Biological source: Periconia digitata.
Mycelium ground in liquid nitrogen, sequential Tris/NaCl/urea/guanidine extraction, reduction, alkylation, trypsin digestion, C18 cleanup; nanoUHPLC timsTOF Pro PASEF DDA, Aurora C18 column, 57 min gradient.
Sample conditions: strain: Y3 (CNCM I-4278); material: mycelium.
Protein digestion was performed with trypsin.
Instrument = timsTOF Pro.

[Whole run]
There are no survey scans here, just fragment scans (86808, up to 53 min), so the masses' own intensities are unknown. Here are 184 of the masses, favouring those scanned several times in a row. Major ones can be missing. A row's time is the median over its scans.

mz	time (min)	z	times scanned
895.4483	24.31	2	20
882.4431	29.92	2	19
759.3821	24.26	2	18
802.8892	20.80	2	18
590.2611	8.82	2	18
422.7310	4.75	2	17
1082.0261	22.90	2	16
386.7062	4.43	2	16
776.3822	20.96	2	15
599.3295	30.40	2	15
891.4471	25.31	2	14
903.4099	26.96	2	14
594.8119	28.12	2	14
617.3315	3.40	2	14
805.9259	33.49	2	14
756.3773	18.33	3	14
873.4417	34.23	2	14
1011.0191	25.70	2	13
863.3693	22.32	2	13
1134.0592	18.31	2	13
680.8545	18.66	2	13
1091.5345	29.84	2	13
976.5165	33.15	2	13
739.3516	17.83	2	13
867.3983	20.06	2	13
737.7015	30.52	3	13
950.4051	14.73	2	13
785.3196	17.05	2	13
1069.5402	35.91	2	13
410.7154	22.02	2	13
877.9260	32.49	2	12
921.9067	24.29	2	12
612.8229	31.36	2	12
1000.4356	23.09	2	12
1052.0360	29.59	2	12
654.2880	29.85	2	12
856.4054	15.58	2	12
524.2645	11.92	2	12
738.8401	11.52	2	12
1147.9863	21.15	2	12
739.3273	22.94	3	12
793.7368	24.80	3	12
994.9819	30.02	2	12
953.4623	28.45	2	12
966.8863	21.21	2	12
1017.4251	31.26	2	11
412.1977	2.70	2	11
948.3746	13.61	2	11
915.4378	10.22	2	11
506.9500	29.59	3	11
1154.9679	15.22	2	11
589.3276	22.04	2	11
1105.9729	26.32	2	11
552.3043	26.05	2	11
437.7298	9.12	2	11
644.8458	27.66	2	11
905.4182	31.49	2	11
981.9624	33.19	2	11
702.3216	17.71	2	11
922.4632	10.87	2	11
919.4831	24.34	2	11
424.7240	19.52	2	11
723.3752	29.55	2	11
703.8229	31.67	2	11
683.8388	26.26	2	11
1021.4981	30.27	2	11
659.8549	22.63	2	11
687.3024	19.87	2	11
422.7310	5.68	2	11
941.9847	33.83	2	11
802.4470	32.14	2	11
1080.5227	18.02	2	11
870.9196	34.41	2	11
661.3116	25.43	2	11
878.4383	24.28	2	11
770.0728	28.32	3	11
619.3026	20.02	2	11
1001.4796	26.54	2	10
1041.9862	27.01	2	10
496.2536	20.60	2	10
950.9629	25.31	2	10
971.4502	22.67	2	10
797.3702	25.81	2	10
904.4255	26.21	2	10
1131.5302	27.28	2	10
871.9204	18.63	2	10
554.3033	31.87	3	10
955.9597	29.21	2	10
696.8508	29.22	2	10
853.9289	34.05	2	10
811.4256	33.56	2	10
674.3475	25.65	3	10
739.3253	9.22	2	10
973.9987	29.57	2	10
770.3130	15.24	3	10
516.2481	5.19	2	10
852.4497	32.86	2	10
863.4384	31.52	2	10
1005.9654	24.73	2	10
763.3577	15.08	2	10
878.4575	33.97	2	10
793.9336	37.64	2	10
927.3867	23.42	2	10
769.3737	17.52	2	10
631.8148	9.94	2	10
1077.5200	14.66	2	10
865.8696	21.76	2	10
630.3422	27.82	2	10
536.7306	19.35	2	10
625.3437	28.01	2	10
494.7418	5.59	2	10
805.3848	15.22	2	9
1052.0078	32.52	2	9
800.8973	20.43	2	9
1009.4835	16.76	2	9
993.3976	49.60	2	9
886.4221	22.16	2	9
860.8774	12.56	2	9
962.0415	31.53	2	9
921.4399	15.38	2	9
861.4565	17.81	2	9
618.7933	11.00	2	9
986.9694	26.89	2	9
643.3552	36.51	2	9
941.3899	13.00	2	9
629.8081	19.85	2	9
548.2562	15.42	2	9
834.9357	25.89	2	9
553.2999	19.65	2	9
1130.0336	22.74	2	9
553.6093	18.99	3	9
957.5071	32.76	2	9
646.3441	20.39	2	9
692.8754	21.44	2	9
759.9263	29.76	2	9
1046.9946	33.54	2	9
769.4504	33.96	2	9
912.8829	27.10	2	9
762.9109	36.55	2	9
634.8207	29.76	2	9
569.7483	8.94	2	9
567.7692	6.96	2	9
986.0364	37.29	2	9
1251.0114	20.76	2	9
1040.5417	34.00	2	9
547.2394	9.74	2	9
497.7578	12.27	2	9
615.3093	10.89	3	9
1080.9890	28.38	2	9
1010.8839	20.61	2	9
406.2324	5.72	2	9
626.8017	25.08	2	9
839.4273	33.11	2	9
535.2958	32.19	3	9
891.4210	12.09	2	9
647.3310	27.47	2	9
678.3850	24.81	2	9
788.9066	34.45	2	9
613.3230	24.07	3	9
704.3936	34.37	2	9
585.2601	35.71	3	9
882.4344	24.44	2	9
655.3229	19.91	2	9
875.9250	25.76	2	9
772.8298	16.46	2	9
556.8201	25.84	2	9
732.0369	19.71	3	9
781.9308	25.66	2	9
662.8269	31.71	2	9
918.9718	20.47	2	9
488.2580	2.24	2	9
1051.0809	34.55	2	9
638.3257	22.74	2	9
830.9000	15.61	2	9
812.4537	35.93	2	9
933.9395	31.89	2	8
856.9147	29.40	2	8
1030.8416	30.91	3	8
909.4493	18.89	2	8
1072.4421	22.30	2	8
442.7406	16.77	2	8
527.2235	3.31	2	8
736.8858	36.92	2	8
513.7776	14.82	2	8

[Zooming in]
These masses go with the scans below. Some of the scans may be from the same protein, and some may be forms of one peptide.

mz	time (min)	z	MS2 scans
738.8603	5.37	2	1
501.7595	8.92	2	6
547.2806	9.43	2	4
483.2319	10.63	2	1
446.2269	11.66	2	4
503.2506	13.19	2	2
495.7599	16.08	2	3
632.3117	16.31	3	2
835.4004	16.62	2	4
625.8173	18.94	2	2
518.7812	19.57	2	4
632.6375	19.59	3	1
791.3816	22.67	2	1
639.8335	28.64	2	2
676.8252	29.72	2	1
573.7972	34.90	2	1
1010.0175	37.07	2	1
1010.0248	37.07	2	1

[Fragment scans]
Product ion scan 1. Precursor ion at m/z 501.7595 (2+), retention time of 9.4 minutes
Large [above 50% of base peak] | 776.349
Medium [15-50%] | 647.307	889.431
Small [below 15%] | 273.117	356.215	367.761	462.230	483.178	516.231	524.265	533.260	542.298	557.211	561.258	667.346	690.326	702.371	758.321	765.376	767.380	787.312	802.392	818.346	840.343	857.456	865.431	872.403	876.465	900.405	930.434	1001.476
Top hit: IIENAEGTR
Chance of being right: 99%
Next best: -
From: Iron-sulfur cluster biogenesis chaperone, mitochondrial (PDIGIT_LOCUS10318, A0A9W4UK86)
Fragment ions:
b3: 356.215
y4: 462.230
b5-NH3: 524.265
y5: 533.260
y6: 647.307
y7: 776.349
y8-NH3: 872.403
y8: 889.431

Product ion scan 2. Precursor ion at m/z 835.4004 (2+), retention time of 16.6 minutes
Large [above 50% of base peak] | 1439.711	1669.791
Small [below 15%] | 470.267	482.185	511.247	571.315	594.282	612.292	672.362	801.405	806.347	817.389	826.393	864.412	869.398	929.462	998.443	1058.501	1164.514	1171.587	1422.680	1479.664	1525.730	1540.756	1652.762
Top hit: ETPGNIEQETTPTPR
Chance of being right: 99%
Next best: -
From: Lon protease homolog, mitochondrial (PIM1, A0A9W4UK69)
Fragment ions:
y4: 470.267
b5-NH3: 482.185
internal-PGNIE: 511.247
y5: 571.315
b6-H2O: 594.282
b6: 612.292
y6: 672.362
y7: 801.405
p-H2O(2+): 826.393
b8: 869.398
y8: 929.462
b9: 998.443
y9: 1058.501
y10: 1171.587
y13-NH3: 1422.680
y13: 1439.711
y14: 1540.756
p: 1669.791

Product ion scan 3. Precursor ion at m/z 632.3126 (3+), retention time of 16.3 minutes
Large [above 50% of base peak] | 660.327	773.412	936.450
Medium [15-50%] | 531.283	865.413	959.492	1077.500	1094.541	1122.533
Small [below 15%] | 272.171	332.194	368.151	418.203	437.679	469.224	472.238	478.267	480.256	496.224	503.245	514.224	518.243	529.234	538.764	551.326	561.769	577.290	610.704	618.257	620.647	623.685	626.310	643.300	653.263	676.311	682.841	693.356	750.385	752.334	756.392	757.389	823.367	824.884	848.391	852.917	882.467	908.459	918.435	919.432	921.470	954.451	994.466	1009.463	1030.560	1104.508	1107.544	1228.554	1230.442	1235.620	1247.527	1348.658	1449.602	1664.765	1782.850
Top hit: IVQHTNGDAWLEAQGQK
Chance of being right: 99%
Next best: -
From: Iron-sulfur cluster biogenesis chaperone, mitochondrial (PDIGIT_LOCUS10318, A0A9W4UK86)
Fragment ions:
y3: 332.194
y8(2+): 480.256
y5: 531.283
b10(2+): 561.769
p-H2O(3+): 626.310
y6-NH3: 643.300
y6: 660.327
b12(2+): 682.841
b6: 693.356
b7: 750.385
y7-NH3: 756.392
y7: 773.412
b8-NH3: 848.391
b8: 865.413
a9: 908.459
b9-H2O: 918.435
b9-NH3: 919.432
b9: 936.450
y8: 959.492
a10: 1094.541
b10-H2O: 1104.508
b10: 1122.533
b11: 1235.620
y15-H2O: 1664.765

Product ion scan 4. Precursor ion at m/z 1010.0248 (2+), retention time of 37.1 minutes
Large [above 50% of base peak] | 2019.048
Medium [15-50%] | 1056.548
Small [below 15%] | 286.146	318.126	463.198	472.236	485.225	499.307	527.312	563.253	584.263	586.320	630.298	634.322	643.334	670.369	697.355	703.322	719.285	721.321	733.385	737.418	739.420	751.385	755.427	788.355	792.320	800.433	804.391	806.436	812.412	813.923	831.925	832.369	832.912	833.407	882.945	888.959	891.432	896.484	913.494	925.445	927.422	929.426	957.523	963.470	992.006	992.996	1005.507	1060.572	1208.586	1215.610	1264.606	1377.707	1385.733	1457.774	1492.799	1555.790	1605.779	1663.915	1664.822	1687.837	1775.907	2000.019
Top hit: GSVIGIDLGTTNSAVAVMEGK
Chance of being right: 99%
Next best: -
From: Iron-sulfur cluster biogenesis chaperone, mitochondrial (PDIGIT_LOCUS10318, A0A9W4UK86)
Fragment ions:
b6: 527.312
y6: 634.322
y7: 733.385
b8-H2O: 737.418
b8: 755.427
y17(2+): 831.925
b10: 913.494
y10: 1005.507
b13: 1215.610
y13: 1264.606
y14: 1377.707
b15: 1385.733
y18: 1775.907

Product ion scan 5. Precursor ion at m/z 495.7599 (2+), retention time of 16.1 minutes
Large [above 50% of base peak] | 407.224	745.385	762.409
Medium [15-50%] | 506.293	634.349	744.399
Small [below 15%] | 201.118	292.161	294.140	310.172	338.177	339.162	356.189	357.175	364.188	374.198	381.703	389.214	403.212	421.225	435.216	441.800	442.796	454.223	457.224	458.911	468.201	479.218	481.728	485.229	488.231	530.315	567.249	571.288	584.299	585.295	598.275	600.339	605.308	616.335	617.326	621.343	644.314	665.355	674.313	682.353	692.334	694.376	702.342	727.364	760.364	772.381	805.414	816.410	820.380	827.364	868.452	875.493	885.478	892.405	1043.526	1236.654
Top hit: DIQQVPYK
Chance of being right: 99%
Next best: -
From: Iron-sulfur cluster biogenesis chaperone, mitochondrial (PDIGIT_LOCUS10318, A0A9W4UK86)
Fragment ions:
a2: 201.118
y2-H2O: 292.161
y2: 310.172
b3-H2O: 339.162
internal-QQV: 356.189
b3: 357.175
y6(2+): 381.703
y3-H2O: 389.214
y3: 407.224
b4-NH3: 468.201
b4: 485.229
y4: 506.293
b5: 584.299
y5-NH3: 617.326
y5: 634.349
y6-NH3: 745.385
y6: 762.409
y7: 875.493

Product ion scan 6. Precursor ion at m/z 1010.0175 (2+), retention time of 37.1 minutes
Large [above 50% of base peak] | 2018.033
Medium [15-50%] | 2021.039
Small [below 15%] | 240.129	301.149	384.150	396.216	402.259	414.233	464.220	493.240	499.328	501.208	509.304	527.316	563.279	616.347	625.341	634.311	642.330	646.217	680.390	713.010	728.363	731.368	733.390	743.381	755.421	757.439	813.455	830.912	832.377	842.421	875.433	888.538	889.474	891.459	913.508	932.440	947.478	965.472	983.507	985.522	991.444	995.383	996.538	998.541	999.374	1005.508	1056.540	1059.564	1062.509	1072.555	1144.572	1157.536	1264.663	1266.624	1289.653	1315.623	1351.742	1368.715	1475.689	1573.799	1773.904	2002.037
The same precursor as scan 4 and at about the same time. Shared peaks include that scan's b6, b8, b10, y6, y7 and y10.
Top hit: GSVIGIDLGTTNSAVAVMEGK
Chance of being right: 98%
Next best: -
From: Iron-sulfur cluster biogenesis chaperone, mitochondrial (PDIGIT_LOCUS10318, A0A9W4UK86)
Fragment ions:
b5: 414.233
y4: 464.220
b6-H2O: 509.304
b6: 527.316
y5: 563.279
y6: 634.311
y7: 733.390
b8: 755.421
y9: 891.459
b10: 913.508
b11-H2O: 996.538
y10: 1005.508
b15-NH3: 1368.715
y15-NH3: 1475.689

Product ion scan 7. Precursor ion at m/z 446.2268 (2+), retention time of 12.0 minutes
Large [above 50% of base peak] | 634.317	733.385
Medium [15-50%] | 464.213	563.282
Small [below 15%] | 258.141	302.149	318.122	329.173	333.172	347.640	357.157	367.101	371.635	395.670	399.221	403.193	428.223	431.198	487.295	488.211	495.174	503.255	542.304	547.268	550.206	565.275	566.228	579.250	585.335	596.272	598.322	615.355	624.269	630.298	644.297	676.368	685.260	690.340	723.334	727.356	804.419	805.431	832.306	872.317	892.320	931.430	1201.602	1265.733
Compared with scan 6, this peptide measures about 1127.58 Da lighter. The peaks in common include that scan's y4, y5, y6 and y7.
Top hit: SAVAVMEGK
Chance of being right: 99%
Next best: -
From: Iron-sulfur cluster biogenesis chaperone, mitochondrial (PDIGIT_LOCUS10318, A0A9W4UK86)
Fragment ions:
b3: 258.141
internal-AVM: 302.149
b4: 329.173
y3: 333.172
y4: 464.213
y5: 563.282
y6: 634.317
y7: 733.385
y8: 804.419

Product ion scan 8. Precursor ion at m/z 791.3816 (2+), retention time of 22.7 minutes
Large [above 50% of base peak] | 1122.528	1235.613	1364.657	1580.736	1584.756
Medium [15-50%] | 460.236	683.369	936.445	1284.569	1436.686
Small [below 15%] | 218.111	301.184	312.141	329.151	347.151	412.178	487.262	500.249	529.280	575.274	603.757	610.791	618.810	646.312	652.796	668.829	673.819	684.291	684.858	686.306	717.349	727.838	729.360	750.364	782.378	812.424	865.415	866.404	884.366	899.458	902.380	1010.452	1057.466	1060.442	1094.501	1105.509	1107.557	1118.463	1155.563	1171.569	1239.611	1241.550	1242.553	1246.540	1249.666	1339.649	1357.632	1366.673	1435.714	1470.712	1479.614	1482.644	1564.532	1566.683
Relative to scan 3, the neutral mass is about 313.17 Da lighter. Recurring here: scan 3's b8, b9, b10 and b11. Shifted by that mass: scan 3's y5 to 218.111 (y2 here), y6 to 347.151 (y3 here), y7 to 460.236 (y4 here), y8 to 646.312 (y5 here).
Top hit: IVQHTNGDAWLEAQ
Chance of being right: 99%
Next best: -
From: Iron-sulfur cluster biogenesis chaperone, mitochondrial (PDIGIT_LOCUS10318, A0A9W4UK86)
Fragment ions:
y2: 218.111
y3-H2O: 329.151
y3: 347.151
y4: 460.236
internal-AWLE: 500.249
y5: 646.312
b12-H2O(2+): 673.819
y6: 717.349
p-H2O(2+): 782.378
b8: 865.415
b9: 936.445
b10-NH3: 1105.509
b10: 1122.528
b11: 1235.613
y11: 1241.550
y11+i: 1242.553
b12: 1364.657
b13: 1435.714

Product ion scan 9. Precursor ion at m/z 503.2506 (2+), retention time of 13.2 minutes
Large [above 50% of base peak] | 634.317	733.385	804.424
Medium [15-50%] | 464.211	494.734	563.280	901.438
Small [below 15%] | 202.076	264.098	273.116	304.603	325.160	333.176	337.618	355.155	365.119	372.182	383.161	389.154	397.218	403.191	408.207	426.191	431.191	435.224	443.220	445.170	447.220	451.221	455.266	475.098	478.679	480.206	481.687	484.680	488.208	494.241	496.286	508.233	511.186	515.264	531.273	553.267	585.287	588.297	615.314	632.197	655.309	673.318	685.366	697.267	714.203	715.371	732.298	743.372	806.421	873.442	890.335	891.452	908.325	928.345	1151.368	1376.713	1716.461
Compared with scan 7, the neutral mass is about 114.05 Da heavier. Recurring here: that scan's y3, y4, y5, y6, y7 and y8. Moved by the same mass: that scan's b3 to 372.182 (b4 here), b4 to 443.220 (b5 here).
Top hit: NSAVAVMEGK
Chance of being right: 99%
Next best: -
From: Iron-sulfur cluster biogenesis chaperone, mitochondrial (PDIGIT_LOCUS10318, A0A9W4UK86)
Fragment ions:
b3: 273.116
y3: 333.176
b4-NH3: 355.155
b4: 372.182
b5-NH3: 426.191
internal-AVME: 431.191
b5: 443.220
y4: 464.211
p-H2O(2+): 494.241
p-NH3(2+): 494.734
y5: 563.280
y6: 634.317
b7-H2O: 655.309
y7-H2O: 715.371
y7: 733.385
y8: 804.424
y9-H2O: 873.442
y9: 891.452

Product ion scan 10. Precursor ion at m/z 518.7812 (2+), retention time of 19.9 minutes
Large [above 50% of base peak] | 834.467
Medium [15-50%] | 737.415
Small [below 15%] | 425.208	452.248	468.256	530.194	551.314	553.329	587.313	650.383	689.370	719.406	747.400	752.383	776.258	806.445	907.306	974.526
Top hit: TTPSVVGFTK
Chance of being right: 99%
Next best: -
From: Iron-sulfur cluster biogenesis chaperone, mitochondrial (PDIGIT_LOCUS10318, A0A9W4UK86)
Fragment ions:
y4: 452.248
y9(2+): 468.256
y5: 551.314
internal-PSVVGF: 587.313
y6: 650.383
y7-H2O: 719.406
y7: 737.415
y8: 834.467

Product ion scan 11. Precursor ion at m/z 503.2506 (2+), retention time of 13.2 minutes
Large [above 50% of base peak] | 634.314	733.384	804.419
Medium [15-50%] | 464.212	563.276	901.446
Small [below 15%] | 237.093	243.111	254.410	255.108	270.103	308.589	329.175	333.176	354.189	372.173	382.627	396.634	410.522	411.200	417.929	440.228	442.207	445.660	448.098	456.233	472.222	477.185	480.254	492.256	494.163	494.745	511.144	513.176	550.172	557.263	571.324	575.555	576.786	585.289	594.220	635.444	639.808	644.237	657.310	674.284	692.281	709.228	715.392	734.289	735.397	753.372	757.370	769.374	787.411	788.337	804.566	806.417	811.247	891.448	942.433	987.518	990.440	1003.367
Same precursor as scan 9 and at about the same time. The peaks in common include that scan's y3, y4, y5, y6, y7, y8 and y9.
Top hit: NSAVAVMEGK
Chance of being right: 99%
Next best: -
From: Iron-sulfur cluster biogenesis chaperone, mitochondrial (PDIGIT_LOCUS10318, A0A9W4UK86)
Fragment ions:
b3-H2O: 255.108
y3: 333.176
y4: 464.212
y5: 563.276
y6: 634.314
y7: 733.384
y8: 804.419
y9: 891.448

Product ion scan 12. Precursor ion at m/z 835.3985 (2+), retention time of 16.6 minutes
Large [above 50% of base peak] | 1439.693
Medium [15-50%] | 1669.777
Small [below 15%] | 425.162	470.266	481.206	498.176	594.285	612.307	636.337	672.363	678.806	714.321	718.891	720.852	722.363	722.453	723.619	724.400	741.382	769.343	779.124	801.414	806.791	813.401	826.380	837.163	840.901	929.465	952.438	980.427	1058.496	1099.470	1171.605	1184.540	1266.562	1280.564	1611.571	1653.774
Same precursor as scan 2 and at about the same time. The peaks in common include that scan's b6, y4, y6, y7, y8, y9, y10 and y13.
Top hit: ETPGNIEQETTPTPR
Chance of being right: 99%
Next best: -
From: Lon protease homolog, mitochondrial (PIM1, A0A9W4UK69)
Fragment ions:
y4: 470.266
b5-H2O: 481.206
b6-H2O: 594.285
b6: 612.307
y6: 672.363
y7: 801.414
p-H2O(2+): 826.380
y8: 929.465
b9-H2O: 980.427
y9: 1058.496
b10: 1099.470
y10: 1171.605
b12-NH3: 1280.564
y13: 1439.693

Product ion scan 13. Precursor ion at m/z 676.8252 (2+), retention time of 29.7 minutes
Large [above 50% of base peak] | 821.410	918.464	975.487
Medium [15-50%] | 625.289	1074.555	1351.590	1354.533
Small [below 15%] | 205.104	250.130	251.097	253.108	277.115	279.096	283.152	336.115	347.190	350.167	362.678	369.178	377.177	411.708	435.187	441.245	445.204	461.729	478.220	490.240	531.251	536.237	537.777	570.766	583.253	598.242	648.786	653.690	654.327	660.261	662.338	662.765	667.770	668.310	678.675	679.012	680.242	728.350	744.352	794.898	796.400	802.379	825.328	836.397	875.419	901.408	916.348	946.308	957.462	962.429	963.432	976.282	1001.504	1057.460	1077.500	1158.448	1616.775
Top hit: DYVGPPVFTSDR
Chance of being right: 99%
Next best: -
From: Lon protease homolog, mitochondrial (PIM1, A0A9W4UK69)
Fragment ions:
a2: 251.097
b2: 279.096
a3: 350.167
y6(2+): 362.678
y3: 377.177
b4: 435.187
internal-PPVF: 441.245
y4: 478.220
y10(2+): 537.777
y5: 625.289
p-NH3(2+): 668.310
b7: 728.350
y7: 821.410
b8: 875.419
y8: 918.464
y9-H2O: 957.462
y9: 975.487
y10: 1074.555

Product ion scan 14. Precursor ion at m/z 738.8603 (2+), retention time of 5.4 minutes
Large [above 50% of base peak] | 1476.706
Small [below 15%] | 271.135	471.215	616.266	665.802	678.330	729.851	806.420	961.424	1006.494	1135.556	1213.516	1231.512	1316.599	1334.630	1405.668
Top hit: AAQAEAEKDTTDVK
Chance of being right: 99%
Next best: -
From: Lon protease homolog, mitochondrial (PIM1, A0A9W4UK69)
Fragment ions:
b3: 271.135
b5: 471.215
b12(2+): 616.266
b13(2+): 665.802
y6: 678.330
p-H2O(2+): 729.851
y7: 806.420
y9: 1006.494
b12-H2O: 1213.516
y12: 1334.630
y13: 1405.668
p: 1476.706

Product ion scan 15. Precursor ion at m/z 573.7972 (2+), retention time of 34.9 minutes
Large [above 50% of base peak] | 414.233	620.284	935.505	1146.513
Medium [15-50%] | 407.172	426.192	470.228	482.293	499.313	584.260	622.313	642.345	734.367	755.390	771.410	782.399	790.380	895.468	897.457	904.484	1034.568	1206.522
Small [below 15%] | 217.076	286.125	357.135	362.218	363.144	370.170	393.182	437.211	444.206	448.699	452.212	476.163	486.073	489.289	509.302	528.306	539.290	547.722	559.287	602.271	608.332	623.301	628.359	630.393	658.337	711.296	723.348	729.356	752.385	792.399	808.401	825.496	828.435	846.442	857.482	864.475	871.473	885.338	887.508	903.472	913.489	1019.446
Top hit: GSVIGIDLGTTN
Chance of being right: 99%
Next best: -
From: Iron-sulfur cluster biogenesis chaperone, mitochondrial (PDIGIT_LOCUS10318, A0A9W4UK86)
Fragment ions:
b5: 414.233
b6-H2O: 509.302
y6-H2O: 602.271
y6: 620.284
b7: 642.345
y8: 790.380
b10-H2O: 895.468
y9: 903.472
b10: 913.489

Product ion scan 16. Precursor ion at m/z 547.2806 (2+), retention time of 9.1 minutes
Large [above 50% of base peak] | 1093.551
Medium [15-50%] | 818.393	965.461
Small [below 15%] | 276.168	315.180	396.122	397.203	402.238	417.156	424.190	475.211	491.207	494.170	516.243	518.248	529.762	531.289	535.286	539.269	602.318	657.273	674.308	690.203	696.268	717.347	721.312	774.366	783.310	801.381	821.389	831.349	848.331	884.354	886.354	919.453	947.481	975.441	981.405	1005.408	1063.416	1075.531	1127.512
Top hit: KFTDAEVQR
Chance of being right: 99%
Next best: -
From: Iron-sulfur cluster biogenesis chaperone, mitochondrial (PDIGIT_LOCUS10318, A0A9W4UK86)
Fragment ions:
b2: 276.168
y3: 402.238
internal-TDAE: 417.156
b4-NH3: 475.211
y4: 531.289
y5: 602.318
b6-H2O: 674.308
y6: 717.347
b7-NH3: 774.366
y7-NH3: 801.381
y7: 818.393
b8: 919.453
y8: 965.461
p: 1093.551

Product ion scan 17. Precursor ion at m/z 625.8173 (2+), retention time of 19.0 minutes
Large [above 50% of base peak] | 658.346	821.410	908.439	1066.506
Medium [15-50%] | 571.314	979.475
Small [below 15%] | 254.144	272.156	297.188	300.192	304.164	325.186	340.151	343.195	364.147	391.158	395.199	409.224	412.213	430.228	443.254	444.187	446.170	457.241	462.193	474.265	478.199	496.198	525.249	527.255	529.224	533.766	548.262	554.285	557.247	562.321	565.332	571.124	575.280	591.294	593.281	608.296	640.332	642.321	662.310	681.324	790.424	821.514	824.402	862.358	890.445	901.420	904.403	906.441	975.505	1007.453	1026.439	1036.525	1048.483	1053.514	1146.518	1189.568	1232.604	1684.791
Top hit: ALSASYSPGLER
Chance of being right: 99%
Next best: -
From: Lon protease homolog, mitochondrial (PIM1, A0A9W4UK69)
Fragment ions:
b3-H2O: 254.144
b3: 272.156
y2: 304.164
b4-H2O: 325.186
b4: 343.195
b5-H2O: 412.213
b5: 430.228
y4-NH3: 457.241
y4: 474.265
y10-NH3(2+): 525.249
y5-NH3: 554.285
y5: 571.314
b6-H2O: 575.280
b6: 593.281
y6-H2O: 640.332
y6: 658.346
b7-H2O: 662.310
y7: 821.410
y8: 908.439
y9: 979.475
y10: 1066.506

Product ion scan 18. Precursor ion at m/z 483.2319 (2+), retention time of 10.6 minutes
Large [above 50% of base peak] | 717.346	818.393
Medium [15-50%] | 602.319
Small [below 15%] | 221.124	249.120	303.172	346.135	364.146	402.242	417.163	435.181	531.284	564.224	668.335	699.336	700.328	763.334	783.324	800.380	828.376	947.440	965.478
Relative to scan 16, the neutral mass is about 128.10 Da lighter. Shared peaks include that scan's y3, y4, y5, y6 and y7.
Top hit: FTDAEVQR
Chance of being right: 99%
Next best: -
From: Iron-sulfur cluster biogenesis chaperone, mitochondrial (PDIGIT_LOCUS10318, A0A9W4UK86)
Fragment ions:
a2: 221.124
b2: 249.120
y2: 303.172
b3-H2O: 346.135
b3: 364.146
y3: 402.242
b4: 435.181
y4: 531.284
b5: 564.224
y5: 602.319
y6-H2O: 699.336
y6: 717.346
y7-H2O: 800.380
y7: 818.393

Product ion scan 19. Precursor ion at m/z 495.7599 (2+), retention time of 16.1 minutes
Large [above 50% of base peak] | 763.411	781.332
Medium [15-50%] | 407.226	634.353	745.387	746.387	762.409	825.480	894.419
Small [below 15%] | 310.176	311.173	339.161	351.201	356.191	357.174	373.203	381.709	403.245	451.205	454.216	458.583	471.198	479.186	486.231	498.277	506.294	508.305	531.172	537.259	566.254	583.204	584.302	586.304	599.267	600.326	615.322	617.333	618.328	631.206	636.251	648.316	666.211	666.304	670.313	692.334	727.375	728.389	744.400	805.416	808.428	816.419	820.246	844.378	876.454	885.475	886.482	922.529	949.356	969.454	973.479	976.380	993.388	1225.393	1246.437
Same precursor as scan 5 and at about the same time. The peaks in common include that scan's b3, b5, y2, y3, y4, y5, y6 and y6(2+).
Top hit: DIQQVPYK
Chance of being right: 99%
Next best: -
From: Iron-sulfur cluster biogenesis chaperone, mitochondrial (PDIGIT_LOCUS10318, A0A9W4UK86)
Fragment ions:
y2: 310.176
b3-H2O: 339.161
internal-QQV: 356.191
b3: 357.174
y6(2+): 381.709
y3: 407.226
y4: 506.294
b5: 584.302
y5: 634.353
y6-NH3: 745.387
y6: 762.409

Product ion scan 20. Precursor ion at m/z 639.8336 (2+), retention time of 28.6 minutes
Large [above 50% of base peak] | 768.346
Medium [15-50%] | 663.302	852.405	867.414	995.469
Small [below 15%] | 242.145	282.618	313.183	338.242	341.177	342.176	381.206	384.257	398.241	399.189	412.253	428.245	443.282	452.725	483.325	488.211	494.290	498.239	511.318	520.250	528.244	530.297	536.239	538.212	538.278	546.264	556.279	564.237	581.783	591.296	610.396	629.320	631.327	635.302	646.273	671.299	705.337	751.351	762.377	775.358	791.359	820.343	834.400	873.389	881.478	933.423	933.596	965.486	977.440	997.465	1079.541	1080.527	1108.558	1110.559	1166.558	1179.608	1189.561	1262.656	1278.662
Top hit: VALQVPDDVHVS
Chance of being right: 99%
Next best: -
From: Lon protease homolog, mitochondrial (PIM1, A0A9W4UK69)
Fragment ions:
internal-ALQ: 313.183
y3: 342.176
a4: 384.257
b4: 412.253
a5: 483.325
b5-NH3: 494.290
y9(2+): 498.239
b5: 511.318
y10-NH3(2+): 546.264
y5: 556.279
internal-PDDVH: 564.237
y11-NH3(2+): 581.783
p-NH3(2+): 631.327
internal-PDDVHV: 663.302
y6: 671.299
y7: 768.346
y8: 867.414
y9: 995.469
y10: 1108.558
y11: 1179.608
p: 1278.662

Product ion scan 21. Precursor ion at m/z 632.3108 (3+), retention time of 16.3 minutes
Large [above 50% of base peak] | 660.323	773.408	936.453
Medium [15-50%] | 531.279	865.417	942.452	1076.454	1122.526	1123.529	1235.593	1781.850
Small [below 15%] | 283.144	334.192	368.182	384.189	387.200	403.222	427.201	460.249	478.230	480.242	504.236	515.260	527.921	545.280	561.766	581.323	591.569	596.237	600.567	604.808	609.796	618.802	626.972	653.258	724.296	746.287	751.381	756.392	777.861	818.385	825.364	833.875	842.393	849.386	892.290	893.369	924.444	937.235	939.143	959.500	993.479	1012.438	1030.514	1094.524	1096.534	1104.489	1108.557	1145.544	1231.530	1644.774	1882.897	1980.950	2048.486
The same precursor as scan 3 and at about the same time. Shared peaks include scan 3's b9, b10, b10(2+), b11, y5, y6, y7 and y8.
Top hit: IVQHTNGDAWLEAQGQK
Chance of being right: 99%
Next best: -
From: Iron-sulfur cluster biogenesis chaperone, mitochondrial (PDIGIT_LOCUS10318, A0A9W4UK86)
Fragment ions:
y7(2+): 387.200
y4: 460.249
y8(2+): 480.242
y5: 531.279
b10(2+): 561.766
b11-NH3(2+): 609.796
y6: 660.323
y7-NH3: 756.392
y7: 773.408
y14(2+): 777.861
b8: 865.417
b9: 936.453
y8-NH3: 942.452
y8: 959.500
y9: 1030.514
a10: 1094.524
b10: 1122.526
b10+i: 1123.529
y10: 1145.544
b11: 1235.593
y16: 1781.850

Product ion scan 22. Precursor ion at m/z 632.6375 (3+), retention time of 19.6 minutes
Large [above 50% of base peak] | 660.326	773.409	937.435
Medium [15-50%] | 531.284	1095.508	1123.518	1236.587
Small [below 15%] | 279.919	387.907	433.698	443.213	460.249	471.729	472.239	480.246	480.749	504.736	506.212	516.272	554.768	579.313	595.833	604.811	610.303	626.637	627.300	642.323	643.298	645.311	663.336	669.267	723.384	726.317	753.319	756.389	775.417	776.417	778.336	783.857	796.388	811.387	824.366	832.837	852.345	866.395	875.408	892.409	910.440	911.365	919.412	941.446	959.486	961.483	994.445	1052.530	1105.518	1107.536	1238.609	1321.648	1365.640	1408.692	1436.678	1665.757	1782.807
Against scan 3, this peptide measures about 0.97 Da heavier. Shared peaks include scan 3's y5, y6, y7, y8 and y8(2+). Shifted by that mass: that scan's b8 to 866.395, b9 to 937.435, b10 to 1123.518, b11 to 1236.587.
Top hit: IVQHTN[+0.9840]GDAWLEAQGQK
Chance of being right: 98%
Next best: -
From: Iron-sulfur cluster biogenesis chaperone, mitochondrial (PDIGIT_LOCUS10318, A0A9W4UK86)
Fragment ions:
b8(2+): 433.698
y4-NH3: 443.213
y4: 460.249
y8-NH3(2+): 471.729
y8(2+): 480.246
y5: 531.284
b5: 579.313
p-H2O(3+): 626.637
y6-H2O: 642.323
y6-NH3: 643.298
y6: 660.326
y7-NH3: 756.389
y7: 773.409
b15(2+): 811.387
b8: 866.395
b16(2+): 875.408
b9-H2O: 919.412
b9: 937.435
y8: 959.486
a10: 1095.508
b10-H2O: 1105.518
b10: 1123.518
b11: 1236.587
b12: 1365.640
b13: 1436.678
y15-H2O: 1665.757
y16: 1782.807

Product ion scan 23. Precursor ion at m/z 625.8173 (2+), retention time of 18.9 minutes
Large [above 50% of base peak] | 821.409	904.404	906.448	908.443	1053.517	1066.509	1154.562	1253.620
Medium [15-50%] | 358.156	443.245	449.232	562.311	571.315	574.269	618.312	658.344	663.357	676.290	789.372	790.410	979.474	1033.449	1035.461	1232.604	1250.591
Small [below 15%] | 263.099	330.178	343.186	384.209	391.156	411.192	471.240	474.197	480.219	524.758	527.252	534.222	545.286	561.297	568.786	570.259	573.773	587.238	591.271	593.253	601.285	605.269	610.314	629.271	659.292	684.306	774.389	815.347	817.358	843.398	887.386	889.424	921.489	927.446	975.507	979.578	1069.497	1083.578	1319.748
The same precursor as scan 17 and at about the same time. Shared peaks include that scan's y5, y6, y7, y8, y9 and y10.
Top hit: ALSASYSPGLER
Chance of being right: 99%
Next best: -
From: Lon protease homolog, mitochondrial (PIM1, A0A9W4UK69)
Fragment ions:
y10-H2O(2+): 524.758
y5: 571.315
y6: 658.344
y7: 821.409
y8: 908.443
y9: 979.474
y10: 1066.509

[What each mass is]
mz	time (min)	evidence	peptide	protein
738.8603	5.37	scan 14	AAQAEAEKDTTDVK	PIM1
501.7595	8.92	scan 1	IIENAEGTR	Iron-sulfur cluster biogenesis chaperone, mitochondrial (A0A9W4UK86)
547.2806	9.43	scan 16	KFTDAEVQR	Iron-sulfur cluster biogenesis chaperone, mitochondrial (A0A9W4UK86)
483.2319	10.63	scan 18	FTDAEVQR	Iron-sulfur cluster biogenesis chaperone, mitochondrial (A0A9W4UK86)
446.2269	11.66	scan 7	SAVAVMEGK	Iron-sulfur cluster biogenesis chaperone, mitochondrial (A0A9W4UK86)
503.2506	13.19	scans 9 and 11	NSAVAVMEGK	Iron-sulfur cluster biogenesis chaperone, mitochondrial (A0A9W4UK86)
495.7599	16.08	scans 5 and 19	DIQQVPYK	Iron-sulfur cluster biogenesis chaperone, mitochondrial (A0A9W4UK86)
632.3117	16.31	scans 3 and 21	IVQHTNGDAWLEAQGQK	Iron-sulfur cluster biogenesis chaperone, mitochondrial (A0A9W4UK86)
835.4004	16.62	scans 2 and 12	ETPGNIEQETTPTPR	PIM1
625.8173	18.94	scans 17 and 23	ALSASYSPGLER	PIM1
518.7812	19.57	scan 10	TTPSVVGFTK	Iron-sulfur cluster biogenesis chaperone, mitochondrial (A0A9W4UK86)
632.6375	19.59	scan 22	IVQHTN[+0.9840]GDAWLEAQGQK	Iron-sulfur cluster biogenesis chaperone, mitochondrial (A0A9W4UK86)
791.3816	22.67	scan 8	IVQHTNGDAWLEAQ	Iron-sulfur cluster biogenesis chaperone, mitochondrial (A0A9W4UK86)
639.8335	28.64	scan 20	VALQVPDDVHVS	PIM1
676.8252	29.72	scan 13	DYVGPPVFTSDR	PIM1
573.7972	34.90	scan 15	GSVIGIDLGTTN	Iron-sulfur cluster biogenesis chaperone, mitochondrial (A0A9W4UK86)
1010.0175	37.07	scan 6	GSVIGIDLGTTNSAVAVMEGK	Iron-sulfur cluster biogenesis chaperone, mitochondrial (A0A9W4UK86)
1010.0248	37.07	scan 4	GSVIGIDLGTTNSAVAVMEGK	Iron-sulfur cluster biogenesis chaperone, mitochondrial (A0A9W4UK86)

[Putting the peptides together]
- Scans 1, 3, 4, 5, 6, 7, 8, 9, 10, 11, 15, 16, 18, 19, 21 and 22: 11 peptides of Iron-sulfur cluster biogenesis chaperone, mitochondrial (PDIGIT_LOCUS10318, A0A9W4UK86). These scans cover residues 48-68, 72-90 and 122-155 of its 675 residues.
- Scans 2, 12, 13, 14, 17, 20 and 23: 5 peptides of Lon protease homolog, mitochondrial (PIM1, A0A9W4UK69). These scans cover residues 808-848, 856-867 and 899-910 of its 1098 residues.